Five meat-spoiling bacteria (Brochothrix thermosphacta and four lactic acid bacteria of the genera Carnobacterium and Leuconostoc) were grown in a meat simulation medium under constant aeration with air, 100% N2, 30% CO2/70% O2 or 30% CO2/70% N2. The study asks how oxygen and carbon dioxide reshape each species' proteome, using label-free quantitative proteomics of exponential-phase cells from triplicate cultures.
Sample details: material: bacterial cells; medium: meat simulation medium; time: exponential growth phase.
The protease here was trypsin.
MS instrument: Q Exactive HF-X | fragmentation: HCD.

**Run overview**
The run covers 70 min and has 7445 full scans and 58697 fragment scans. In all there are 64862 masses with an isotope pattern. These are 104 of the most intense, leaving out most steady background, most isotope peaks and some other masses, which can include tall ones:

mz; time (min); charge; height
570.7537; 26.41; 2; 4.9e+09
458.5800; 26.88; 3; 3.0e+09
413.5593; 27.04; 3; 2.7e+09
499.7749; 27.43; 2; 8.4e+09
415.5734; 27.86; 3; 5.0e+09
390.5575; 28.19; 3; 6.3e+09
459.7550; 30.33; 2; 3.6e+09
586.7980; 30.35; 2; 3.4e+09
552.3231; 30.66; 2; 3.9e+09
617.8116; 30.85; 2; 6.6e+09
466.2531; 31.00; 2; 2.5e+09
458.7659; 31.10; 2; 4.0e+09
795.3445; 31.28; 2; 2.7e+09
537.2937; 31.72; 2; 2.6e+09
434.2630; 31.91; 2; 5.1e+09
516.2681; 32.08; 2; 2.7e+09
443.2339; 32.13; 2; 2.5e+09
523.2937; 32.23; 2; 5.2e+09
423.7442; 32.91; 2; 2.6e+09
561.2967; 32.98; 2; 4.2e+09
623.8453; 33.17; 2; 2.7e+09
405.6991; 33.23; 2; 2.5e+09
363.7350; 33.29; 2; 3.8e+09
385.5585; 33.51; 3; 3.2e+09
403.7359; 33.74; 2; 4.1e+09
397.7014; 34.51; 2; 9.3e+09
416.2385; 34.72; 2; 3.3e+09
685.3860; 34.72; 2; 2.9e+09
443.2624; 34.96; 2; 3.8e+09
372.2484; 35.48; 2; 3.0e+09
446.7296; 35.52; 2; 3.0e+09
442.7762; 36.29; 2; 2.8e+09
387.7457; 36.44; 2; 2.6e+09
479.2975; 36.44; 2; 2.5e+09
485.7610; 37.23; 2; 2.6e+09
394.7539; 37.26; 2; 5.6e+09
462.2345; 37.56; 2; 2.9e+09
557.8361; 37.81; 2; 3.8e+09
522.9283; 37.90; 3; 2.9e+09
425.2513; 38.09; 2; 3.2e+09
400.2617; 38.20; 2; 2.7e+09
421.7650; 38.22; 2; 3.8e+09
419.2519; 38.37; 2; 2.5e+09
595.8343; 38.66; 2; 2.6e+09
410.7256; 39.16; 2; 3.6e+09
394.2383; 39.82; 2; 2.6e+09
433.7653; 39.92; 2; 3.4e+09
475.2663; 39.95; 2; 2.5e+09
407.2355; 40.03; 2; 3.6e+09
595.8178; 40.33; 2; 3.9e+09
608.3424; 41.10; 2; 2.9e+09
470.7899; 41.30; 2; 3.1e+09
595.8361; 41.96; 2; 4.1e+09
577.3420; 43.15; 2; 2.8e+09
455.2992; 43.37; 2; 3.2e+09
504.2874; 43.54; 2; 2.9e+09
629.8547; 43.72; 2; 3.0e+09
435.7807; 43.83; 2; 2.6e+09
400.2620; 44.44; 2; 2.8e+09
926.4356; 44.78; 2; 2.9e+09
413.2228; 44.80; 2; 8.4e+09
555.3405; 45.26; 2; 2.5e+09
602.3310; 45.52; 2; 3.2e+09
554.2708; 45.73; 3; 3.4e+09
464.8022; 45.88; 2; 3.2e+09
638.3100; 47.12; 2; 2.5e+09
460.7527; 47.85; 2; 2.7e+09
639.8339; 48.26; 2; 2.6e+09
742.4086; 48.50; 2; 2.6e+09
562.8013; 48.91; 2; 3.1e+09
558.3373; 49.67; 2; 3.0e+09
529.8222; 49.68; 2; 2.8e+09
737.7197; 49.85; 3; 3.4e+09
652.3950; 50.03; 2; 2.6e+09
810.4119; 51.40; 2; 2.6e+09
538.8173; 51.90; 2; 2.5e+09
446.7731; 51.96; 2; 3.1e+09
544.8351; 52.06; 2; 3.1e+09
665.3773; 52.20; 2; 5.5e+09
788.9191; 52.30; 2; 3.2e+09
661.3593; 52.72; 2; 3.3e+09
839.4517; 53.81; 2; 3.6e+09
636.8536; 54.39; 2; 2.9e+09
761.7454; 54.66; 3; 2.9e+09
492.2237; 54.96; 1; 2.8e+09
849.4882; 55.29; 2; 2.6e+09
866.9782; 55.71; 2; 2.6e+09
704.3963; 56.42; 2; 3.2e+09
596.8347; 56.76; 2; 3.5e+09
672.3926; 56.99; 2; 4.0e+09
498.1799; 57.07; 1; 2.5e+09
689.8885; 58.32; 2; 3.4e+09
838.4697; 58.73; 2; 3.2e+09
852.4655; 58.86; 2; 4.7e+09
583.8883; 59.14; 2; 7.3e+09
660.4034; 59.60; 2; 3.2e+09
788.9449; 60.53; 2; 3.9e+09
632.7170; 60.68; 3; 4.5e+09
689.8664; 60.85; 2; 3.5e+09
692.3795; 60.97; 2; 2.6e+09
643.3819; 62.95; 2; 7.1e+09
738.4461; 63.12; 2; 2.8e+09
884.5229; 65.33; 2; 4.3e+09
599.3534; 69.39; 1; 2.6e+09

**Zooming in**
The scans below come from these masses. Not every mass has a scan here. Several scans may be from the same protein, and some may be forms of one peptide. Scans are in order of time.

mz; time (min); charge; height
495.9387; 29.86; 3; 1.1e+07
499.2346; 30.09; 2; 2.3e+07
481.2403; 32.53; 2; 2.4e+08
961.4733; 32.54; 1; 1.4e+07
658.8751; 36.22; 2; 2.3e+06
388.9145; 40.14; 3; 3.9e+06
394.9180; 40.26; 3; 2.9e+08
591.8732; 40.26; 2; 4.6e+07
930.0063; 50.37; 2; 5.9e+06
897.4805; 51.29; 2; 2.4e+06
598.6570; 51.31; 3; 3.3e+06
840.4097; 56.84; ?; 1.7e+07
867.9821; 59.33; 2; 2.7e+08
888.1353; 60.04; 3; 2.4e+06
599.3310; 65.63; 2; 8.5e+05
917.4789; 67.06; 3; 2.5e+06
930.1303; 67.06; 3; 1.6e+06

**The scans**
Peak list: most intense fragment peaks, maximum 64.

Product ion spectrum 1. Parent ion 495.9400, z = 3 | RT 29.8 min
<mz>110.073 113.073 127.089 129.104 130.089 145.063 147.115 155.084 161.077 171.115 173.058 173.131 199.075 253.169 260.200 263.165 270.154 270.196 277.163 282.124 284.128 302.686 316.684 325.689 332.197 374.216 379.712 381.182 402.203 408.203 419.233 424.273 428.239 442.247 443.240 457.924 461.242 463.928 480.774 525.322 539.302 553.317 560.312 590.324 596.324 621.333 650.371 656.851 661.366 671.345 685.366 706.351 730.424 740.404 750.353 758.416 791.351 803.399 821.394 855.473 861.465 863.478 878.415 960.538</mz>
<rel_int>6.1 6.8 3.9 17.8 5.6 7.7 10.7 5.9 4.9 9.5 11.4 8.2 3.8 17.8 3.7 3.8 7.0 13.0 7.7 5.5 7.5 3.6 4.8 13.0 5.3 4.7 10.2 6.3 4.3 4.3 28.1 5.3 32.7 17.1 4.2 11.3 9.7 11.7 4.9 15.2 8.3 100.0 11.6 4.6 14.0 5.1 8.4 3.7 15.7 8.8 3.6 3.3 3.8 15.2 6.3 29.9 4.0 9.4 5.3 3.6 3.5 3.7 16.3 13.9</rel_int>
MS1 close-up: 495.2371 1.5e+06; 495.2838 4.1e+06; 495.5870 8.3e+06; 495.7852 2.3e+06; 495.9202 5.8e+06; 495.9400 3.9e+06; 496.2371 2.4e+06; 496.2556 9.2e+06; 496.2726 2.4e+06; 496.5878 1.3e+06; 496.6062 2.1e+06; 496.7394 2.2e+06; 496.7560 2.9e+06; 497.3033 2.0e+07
Best match: none found

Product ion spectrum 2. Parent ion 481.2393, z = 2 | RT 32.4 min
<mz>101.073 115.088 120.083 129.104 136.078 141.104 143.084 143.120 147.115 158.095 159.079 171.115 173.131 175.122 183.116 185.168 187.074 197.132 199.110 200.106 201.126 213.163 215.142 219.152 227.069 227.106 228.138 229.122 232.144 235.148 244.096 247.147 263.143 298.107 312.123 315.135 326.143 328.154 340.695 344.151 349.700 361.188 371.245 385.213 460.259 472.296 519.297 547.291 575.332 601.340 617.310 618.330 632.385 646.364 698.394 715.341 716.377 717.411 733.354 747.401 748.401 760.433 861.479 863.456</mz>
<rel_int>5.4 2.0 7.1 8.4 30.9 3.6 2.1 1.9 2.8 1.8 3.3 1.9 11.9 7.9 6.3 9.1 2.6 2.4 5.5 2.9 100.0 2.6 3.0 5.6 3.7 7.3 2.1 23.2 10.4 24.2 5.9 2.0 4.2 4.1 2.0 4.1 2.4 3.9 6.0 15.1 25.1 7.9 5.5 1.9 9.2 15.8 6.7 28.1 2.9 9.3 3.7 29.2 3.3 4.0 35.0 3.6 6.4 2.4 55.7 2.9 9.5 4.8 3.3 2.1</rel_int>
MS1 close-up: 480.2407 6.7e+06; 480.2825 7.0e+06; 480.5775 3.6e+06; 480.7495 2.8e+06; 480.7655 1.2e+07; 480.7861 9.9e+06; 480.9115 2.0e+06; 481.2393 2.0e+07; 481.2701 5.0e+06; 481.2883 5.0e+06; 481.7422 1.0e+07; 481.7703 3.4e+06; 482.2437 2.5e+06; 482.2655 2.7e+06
Best match: DLDASVEGR [secure, 99%]
Protein: Hypoxanthine phosphoribosyltransferase (hpt, A0A1D2L0M0)
Labelled peaks:
201.126 a2
733.354 y7
618.330 y6
547.291 y5
229.122 b2
344.151 b3
232.144 y2
460.259 y4
175.122 y1
361.188 y3
715.341 y7-H2O
159.079 int. AS
187.074 int. DA
326.143 b3-H2O
158.095 y1-NH3

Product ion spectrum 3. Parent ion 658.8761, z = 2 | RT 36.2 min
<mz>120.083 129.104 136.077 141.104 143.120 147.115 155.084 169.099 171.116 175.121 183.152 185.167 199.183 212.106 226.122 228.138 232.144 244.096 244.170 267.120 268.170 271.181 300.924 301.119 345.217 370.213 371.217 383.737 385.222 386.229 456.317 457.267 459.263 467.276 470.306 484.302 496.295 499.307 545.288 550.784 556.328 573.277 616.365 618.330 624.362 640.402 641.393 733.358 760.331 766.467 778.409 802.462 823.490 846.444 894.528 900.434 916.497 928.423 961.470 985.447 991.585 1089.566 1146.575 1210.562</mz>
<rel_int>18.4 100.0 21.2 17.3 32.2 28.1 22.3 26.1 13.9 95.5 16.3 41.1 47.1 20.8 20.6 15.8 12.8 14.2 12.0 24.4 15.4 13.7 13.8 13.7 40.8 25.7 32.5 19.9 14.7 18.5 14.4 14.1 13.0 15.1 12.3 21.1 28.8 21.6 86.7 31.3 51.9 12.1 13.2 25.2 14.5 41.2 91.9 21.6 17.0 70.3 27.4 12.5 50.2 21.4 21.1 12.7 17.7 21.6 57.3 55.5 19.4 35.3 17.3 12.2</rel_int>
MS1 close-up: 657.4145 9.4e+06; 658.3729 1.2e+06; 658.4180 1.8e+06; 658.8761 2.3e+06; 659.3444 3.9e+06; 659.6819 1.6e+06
Best match: IIKDLDASVEGR as its M+1 isotope [secure, 99%]
Protein: Hypoxanthine phosphoribosyltransferase (hpt, A0A1D2L0M0)
Labelled peaks:
175.121 y1
545.288 y10^2+
961.470 y9
199.183 a2
1089.566 y10
618.330 y6
733.358 y7
846.444 y8
232.144 y2
470.306 b4

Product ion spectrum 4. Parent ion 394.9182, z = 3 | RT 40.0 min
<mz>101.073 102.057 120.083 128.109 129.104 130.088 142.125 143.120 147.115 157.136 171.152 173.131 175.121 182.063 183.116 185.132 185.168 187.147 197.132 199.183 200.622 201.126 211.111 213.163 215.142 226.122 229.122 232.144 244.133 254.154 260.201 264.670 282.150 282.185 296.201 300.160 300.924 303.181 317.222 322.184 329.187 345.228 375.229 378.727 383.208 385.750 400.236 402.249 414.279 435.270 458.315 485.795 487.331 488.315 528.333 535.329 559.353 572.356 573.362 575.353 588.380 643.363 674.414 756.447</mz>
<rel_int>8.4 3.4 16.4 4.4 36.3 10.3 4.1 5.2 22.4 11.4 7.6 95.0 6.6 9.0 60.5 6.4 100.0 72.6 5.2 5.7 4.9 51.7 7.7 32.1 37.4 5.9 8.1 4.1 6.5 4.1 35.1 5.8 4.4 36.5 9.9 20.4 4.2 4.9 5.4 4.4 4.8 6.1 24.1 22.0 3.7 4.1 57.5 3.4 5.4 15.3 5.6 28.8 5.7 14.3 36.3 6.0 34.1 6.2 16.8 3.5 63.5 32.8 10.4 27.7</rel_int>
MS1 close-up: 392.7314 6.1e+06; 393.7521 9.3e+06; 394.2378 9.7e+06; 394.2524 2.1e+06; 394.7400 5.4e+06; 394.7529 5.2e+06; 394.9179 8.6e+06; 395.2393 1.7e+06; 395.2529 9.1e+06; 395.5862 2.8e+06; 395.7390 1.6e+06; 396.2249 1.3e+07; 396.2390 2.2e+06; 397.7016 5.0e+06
Best match: LVTLLDKPAGR [secure, 99%]
Protein: Hypoxanthine phosphoribosyltransferase (hpt, A0A1D2L0M0)
Labelled peaks:
185.168 a2
400.236 y4
528.333 y5
643.363 y6
213.163 b2
485.795 y9^2+
756.447 y7
378.727 y7^2+
435.270 y8^2+
296.201 b3-H2O
175.121 y1
535.329 y10^2+
226.122 int. PAG
264.670 y5^2+
200.622 y4^2+
303.181 y3
322.184 y6^2+
232.144 y2
383.208 y4-NH3

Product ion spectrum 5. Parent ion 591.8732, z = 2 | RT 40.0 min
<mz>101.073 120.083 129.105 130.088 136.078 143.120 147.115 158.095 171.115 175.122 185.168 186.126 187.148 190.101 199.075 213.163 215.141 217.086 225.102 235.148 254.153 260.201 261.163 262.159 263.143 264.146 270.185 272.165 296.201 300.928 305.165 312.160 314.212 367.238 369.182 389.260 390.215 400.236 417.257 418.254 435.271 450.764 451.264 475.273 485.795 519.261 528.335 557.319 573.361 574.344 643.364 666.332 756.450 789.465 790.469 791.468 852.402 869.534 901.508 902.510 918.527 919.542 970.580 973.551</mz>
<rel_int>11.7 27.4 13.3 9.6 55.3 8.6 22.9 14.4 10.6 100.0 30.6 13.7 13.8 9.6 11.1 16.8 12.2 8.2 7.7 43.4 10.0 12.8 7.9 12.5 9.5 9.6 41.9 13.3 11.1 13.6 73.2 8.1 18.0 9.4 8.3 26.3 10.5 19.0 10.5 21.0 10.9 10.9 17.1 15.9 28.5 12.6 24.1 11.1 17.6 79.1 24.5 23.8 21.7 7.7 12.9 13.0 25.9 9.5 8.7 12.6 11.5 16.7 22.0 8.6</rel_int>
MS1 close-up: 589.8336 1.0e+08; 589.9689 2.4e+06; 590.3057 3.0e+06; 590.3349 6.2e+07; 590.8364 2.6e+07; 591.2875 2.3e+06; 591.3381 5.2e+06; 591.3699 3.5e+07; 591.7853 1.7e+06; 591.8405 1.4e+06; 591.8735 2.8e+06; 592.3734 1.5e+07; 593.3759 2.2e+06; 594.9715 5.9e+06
The same neutral mass as scan 4, in a different charge state and at about the same time. Shared peaks include that scan's b2, y1, y4, y5, y6, y7, y8^2+ and y9^2+.
Best match: LVTLLDKPAGR [secure, 99%]
Protein: Hypoxanthine phosphoribosyltransferase (hpt, A0A1D2L0M0)
Labelled peaks:
175.122 y1
185.168 a2
485.795 y9^2+
643.364 y6
528.335 y5
970.580 y9
756.450 y7
400.236 y4
314.212 b3
213.163 b2
158.095 y1-NH3
296.201 b3-H2O
435.271 y8^2+
869.534 y8
Likely interfering peptide: ESLGEFESAGR/2 at m/z 591.28, with b2 217.086, y4 390.215, y5 519.261, y6 666.332, y8 852.402

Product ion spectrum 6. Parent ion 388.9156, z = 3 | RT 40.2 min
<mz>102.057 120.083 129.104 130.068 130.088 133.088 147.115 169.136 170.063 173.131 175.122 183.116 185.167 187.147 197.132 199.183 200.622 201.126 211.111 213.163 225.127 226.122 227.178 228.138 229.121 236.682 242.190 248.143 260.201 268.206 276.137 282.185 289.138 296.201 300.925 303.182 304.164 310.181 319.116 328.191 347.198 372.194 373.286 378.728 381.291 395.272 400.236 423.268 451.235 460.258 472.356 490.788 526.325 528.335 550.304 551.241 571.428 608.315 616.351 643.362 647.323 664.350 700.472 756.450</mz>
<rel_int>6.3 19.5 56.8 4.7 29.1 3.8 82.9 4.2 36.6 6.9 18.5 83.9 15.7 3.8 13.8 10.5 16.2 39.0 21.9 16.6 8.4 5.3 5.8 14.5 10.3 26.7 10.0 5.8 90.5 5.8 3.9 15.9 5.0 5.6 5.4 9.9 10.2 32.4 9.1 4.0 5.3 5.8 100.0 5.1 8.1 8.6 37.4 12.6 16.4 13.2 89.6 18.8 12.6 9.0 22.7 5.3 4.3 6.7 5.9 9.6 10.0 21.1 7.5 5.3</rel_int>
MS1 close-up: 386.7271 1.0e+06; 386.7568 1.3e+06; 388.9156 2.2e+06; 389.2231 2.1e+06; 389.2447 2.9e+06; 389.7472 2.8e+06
Best match: LVT[Dehydrated]LLDKPAGR [uncertain, 40%]
Protein: Hypoxanthine phosphoribosyltransferase (hpt, A0A1D2L0M0), if the peptide is right
Labelled peaks:
400.236 y4
175.122 y1
213.163 b2
200.622 y4^2+
185.167 a2
526.325 y10^2+
423.268 b8-NH3^2+
303.182 y3
643.362 y6
528.335 y5
268.206 a3
296.201 b3
756.450 y7
378.728 y7^2+

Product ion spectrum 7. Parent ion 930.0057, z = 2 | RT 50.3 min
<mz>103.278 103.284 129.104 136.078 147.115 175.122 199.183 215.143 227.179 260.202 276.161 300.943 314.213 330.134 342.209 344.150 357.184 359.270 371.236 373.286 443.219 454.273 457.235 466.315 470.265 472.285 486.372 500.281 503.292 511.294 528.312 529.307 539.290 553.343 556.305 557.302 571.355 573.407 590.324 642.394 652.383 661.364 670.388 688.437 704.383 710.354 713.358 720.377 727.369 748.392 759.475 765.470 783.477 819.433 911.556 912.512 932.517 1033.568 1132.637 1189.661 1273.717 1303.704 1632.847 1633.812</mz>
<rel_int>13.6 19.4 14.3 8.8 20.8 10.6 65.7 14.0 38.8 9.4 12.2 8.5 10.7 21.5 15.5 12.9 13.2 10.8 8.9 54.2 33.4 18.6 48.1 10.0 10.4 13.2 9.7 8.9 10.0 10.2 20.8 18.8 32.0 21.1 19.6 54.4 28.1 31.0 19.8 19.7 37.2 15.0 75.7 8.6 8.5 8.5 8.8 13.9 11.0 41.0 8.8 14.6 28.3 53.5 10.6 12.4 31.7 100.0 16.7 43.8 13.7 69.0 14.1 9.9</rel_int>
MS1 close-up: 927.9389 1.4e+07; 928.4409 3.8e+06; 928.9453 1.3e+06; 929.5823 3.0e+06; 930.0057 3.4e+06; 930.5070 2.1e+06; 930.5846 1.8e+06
Best match: LIDDVNGVTLASASNIEK [secure, 99%]
Protein: Large ribosomal subunit protein uL18 (rplR, A0A1D2LJI8)
Labelled peaks:
1033.568 y10
1303.704 y13
199.183 a2
819.433 y8
457.235 b4
1189.661 y12
748.392 y7
227.179 b2
443.219 int. IDDV
932.517 y9
330.134 int. DDV
147.115 y1
528.312 a5
590.324 y5
556.305 b5
1132.637 y11
342.209 b3
661.364 y6
129.104 y1-H2O
1632.847 y16
215.143 int. TL
357.184 int. NIE
344.150 int. IDD
276.161 y2
727.369 b7
314.213 a3
503.292 y4
371.236 y3-H2O

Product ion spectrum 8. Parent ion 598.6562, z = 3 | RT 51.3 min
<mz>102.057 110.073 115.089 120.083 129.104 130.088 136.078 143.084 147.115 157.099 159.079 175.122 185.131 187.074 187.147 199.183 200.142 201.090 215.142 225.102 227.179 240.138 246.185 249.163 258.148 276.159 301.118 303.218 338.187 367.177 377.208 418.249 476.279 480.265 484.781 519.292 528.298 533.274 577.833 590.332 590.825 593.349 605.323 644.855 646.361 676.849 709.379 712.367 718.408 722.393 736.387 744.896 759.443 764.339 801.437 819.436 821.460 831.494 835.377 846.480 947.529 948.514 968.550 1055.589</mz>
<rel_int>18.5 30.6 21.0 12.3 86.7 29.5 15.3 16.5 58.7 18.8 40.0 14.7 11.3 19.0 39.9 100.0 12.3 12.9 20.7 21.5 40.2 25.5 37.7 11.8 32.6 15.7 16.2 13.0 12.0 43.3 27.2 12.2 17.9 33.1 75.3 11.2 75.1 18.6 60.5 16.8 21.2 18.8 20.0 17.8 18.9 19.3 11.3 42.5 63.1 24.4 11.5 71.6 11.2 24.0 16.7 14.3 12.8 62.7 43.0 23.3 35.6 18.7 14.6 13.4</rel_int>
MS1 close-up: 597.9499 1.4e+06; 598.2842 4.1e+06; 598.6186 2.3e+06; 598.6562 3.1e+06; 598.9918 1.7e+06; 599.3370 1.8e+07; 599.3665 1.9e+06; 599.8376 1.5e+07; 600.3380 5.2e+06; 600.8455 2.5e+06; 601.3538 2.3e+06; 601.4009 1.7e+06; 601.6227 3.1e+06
Best match: GVTLASASNIEKDFDVK [probable, 90%]
Protein: Large ribosomal subunit protein uL18 (rplR, A0A1D2LJI8)
Labelled peaks:
129.104 a2
147.115 y1
712.367 y13^2+
246.185 y2
258.148 b3
130.088 y1-NH3
240.138 b3-H2O
676.849 y12^2+
157.099 b2
102.057 immonium E
819.436 y15^2+
120.083 immonium F

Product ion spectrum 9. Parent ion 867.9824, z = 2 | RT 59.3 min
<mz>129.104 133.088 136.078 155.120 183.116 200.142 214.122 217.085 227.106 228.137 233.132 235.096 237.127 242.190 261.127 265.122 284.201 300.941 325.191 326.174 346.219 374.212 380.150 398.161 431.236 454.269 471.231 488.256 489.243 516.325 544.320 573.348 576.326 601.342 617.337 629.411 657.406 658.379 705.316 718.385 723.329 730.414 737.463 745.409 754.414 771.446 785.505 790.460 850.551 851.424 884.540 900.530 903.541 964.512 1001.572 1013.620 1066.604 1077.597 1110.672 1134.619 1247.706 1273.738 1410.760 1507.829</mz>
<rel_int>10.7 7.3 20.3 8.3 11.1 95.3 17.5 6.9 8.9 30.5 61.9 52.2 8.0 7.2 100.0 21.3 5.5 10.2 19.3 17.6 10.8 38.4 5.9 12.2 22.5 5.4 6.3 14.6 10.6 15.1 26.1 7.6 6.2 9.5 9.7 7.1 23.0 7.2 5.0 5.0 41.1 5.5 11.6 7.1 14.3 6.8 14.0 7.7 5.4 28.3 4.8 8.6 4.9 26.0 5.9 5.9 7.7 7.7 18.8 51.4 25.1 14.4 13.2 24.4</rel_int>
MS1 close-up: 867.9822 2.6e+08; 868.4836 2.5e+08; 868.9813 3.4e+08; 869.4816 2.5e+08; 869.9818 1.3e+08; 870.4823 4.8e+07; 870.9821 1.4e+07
Best match: NLPYIGILKPEVYTD [secure, 99%]
Protein: Hypoxanthine phosphoribosyltransferase (hpt, A0A1D2L0M0)
Labelled peaks:
261.127 int. PY
200.142 a2
233.132 int. PY-CO
235.096 y2
1134.619 y10
723.329 y6
374.212 int. LPY
228.137 b2
851.424 y7
544.320 int. PYIGI
964.512 y8
1247.706 y11
1507.829 y13
657.406 int. PYIGIL
431.236 int. PYIG
265.122 int. YT
136.078 immonium Y
325.191 b3
326.174 int. PEV
488.256 b4
754.414 y13^2+
1410.760 y12
398.161 y3
489.243 int. PEVY
601.342 b5
227.106 int. PE
237.127 int. YT-CO
1077.597 y9
573.348 a5
242.190 int. LK
745.409 y13-H2O^2+
217.085 y2-H2O
771.446 b7
471.231 b4-NH3
380.150 y3-H2O
284.201 int. IGI
454.269 int. KPEV
705.316 y6-H2O
884.540 b8
Likely interfering peptide: VNINTEYITLGQMLK/2 at m/z 868.98, with b2 214.122, y5 576.326, y7 790.460, y8 903.541, y9 1066.604

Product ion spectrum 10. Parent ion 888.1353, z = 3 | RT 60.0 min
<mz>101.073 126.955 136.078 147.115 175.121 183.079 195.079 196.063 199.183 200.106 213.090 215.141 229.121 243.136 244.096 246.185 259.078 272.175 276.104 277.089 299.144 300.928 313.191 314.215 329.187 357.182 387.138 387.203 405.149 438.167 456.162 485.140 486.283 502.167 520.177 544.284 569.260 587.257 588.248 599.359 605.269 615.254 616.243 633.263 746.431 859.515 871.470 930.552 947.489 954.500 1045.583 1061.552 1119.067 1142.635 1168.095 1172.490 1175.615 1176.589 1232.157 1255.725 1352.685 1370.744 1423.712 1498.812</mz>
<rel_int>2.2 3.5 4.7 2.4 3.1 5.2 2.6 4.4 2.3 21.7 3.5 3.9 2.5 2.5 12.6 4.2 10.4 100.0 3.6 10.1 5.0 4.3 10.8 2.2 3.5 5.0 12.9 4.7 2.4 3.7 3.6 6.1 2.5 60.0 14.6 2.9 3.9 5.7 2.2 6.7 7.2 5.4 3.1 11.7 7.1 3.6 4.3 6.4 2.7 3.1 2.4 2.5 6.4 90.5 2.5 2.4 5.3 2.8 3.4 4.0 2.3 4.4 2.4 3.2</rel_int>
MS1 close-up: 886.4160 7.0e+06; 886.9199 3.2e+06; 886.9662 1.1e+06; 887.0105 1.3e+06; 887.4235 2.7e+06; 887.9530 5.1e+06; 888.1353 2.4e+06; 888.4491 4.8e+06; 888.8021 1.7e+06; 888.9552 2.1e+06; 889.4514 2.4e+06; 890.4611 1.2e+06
Best match: AQLIDDVNGVTLASASNIEKDFDVK [probable, 90%]
Protein: Large ribosomal subunit protein uL18 (rplR, A0A1D2LJI8)
Labelled peaks:
200.106 b2
313.191 b3
1119.067 y21^2+
1175.615 y22^2+
183.079 b2-NH3
246.185 y2
1232.157 y23^2+
954.500 y18^2+
1061.552 y20^2+
1423.712 y13
147.115 y1
1352.685 y12
101.073 immonium Q

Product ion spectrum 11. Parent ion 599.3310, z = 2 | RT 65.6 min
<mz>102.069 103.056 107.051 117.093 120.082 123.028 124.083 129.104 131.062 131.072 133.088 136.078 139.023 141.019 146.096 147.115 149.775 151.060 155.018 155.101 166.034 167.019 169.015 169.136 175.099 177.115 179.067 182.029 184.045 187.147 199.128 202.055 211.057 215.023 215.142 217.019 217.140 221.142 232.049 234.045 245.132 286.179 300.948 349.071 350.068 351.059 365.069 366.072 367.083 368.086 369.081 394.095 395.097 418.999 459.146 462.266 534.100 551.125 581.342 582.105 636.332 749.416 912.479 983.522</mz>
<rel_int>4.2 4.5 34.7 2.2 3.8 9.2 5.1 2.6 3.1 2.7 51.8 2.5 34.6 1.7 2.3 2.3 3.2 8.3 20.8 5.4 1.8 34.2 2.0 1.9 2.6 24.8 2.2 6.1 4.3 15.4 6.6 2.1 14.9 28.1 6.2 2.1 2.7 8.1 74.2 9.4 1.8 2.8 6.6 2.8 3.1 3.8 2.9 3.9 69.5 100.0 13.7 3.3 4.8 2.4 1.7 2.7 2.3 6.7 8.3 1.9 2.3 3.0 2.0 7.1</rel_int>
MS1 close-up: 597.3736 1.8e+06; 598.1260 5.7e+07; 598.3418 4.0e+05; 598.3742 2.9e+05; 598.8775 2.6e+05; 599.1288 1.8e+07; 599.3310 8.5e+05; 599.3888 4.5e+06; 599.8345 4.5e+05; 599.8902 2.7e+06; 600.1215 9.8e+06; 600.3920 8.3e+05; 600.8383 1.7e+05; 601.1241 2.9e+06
Best match: TLAYLMNMLK [probable, 90%]
Protein: Hypoxanthine phosphoribosyltransferase (hpt, A0A1D2L0M0)
Labelled peaks:
187.147 a2
983.522 y8
215.142 b2
749.416 y6
286.179 b3
129.104 y1-H2O
136.078 immonium Y
147.115 y1
636.332 y5
912.479 y7

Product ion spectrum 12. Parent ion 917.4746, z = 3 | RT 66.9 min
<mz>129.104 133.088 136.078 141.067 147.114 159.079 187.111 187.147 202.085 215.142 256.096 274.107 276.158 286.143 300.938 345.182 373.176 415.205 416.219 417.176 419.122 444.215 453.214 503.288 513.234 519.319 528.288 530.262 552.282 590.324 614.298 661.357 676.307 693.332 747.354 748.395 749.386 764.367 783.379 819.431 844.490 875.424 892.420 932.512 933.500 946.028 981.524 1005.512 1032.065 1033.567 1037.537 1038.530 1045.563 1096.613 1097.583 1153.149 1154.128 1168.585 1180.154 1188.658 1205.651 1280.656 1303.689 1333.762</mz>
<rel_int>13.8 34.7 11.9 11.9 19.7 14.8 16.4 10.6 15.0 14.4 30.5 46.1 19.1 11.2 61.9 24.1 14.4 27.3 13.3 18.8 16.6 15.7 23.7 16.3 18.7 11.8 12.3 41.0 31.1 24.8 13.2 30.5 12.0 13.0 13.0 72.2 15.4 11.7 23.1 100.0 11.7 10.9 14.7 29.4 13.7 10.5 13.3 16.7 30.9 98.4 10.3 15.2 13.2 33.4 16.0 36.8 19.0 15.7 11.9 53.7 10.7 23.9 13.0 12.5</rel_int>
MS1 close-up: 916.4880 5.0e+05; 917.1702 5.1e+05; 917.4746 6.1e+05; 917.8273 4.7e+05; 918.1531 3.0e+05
Against scan 7, the neutral mass is about 891.41 Da heavier. Shared peaks include scan 7's y4, y5, y6, y7, y8, y9, y10 and y13.
Best match: SNTNIYAQLIDDVNGVTLASASNIEK [probable, 90%]
Protein: Large ribosomal subunit protein uL18 (rplR, A0A1D2LJI8)
Labelled peaks:
819.431 y8
1033.567 y10
748.395 y7
530.262 b5
661.357 y6
932.512 y9
590.324 y5
147.114 y1
276.158 y2
417.176 b4
513.234 b5-NH3
1005.512 b9
503.288 y4
202.085 b2
892.420 b8
215.142 int. TL
129.104 y1-H2O
693.332 b6
1303.689 y13
676.307 b6-NH3
136.078 immonium Y
764.367 b7
187.147 int. TL-CO
Likely interfering peptide: GTDVALETADVVLMKDDLTQIASTIK/3 at m/z 916.50, with b2 159.079, b3 274.107, b4 373.176, b5 444.215, y5 519.319

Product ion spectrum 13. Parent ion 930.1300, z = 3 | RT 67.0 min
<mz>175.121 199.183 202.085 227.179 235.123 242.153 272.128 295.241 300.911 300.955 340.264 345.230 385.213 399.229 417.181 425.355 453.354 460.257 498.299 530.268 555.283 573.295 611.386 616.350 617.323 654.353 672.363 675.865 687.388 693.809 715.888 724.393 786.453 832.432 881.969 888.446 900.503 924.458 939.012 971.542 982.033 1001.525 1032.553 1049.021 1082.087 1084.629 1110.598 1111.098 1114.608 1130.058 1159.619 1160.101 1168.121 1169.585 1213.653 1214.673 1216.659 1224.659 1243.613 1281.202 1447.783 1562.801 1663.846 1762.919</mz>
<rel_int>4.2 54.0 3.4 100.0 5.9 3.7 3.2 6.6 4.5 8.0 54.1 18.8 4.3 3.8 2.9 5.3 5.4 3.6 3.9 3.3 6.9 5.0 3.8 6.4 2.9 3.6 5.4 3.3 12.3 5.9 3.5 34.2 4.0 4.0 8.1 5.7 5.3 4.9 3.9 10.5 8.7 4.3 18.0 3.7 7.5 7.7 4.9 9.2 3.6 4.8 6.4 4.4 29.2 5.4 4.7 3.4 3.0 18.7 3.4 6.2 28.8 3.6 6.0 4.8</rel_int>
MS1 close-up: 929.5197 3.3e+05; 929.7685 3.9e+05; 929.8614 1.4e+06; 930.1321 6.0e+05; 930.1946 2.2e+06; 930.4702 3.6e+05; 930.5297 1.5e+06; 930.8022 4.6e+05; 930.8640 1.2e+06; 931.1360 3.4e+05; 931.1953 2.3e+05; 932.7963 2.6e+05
Best match: TC[Carbamidomethyl]DVVKRTC[Carbamidomethyl]GYLGNPQARPM[Oxidation]VHGR [outside chance, 30%]
Labelled peaks:
924.458 parent-NH3^3+
175.121 y1

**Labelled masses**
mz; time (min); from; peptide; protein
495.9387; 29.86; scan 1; no label; -
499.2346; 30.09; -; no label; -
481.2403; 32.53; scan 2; DLDASVEGR; hpt
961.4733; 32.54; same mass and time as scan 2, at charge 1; DLDASVEGR; hpt
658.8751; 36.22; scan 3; IIKDLDASVEGR as its M+1 isotope; hpt
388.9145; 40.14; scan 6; LVT[Dehydrated]LLDKPAGR (only a guess); hpt, if the peptide is right
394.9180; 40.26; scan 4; LVTLLDKPAGR; hpt
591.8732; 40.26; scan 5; LVTLLDKPAGR; hpt
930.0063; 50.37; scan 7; LIDDVNGVTLASASNIEK; rplR
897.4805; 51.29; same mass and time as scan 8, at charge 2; GVTLASASNIEKDFDVK; rplR
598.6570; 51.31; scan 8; GVTLASASNIEKDFDVK; rplR
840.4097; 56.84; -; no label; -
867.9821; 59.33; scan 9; NLPYIGILKPEVYTD; hpt
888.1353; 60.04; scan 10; AQLIDDVNGVTLASASNIEKDFDVK; rplR
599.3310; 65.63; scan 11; TLAYLMNMLK; hpt
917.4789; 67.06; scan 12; SNTNIYAQLIDDVNGVTLASASNIEK; rplR
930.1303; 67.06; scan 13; TC[Carbamidomethyl]DVVKRTC[Carbamidomethyl]GYLGNPQARPM[Oxidation]VHGR (only a guess); -

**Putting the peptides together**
- Scans 2, 3, 4, 5, 9 and 11: 5 peptides of Hypoxanthine phosphoribosyltransferase (hpt, A0A1D2L0M0). These scans cover residues 81-92, 106-115, 124-134 and 165-179 of its 179 residues. Scan 6 may belong here too.
- Scans 7, 8, 10 and 12: 4 peptides of Large ribosomal subunit protein uL18 (rplR, A0A1D2LJI8). These scans cover residues 36-66 of its 119 residues.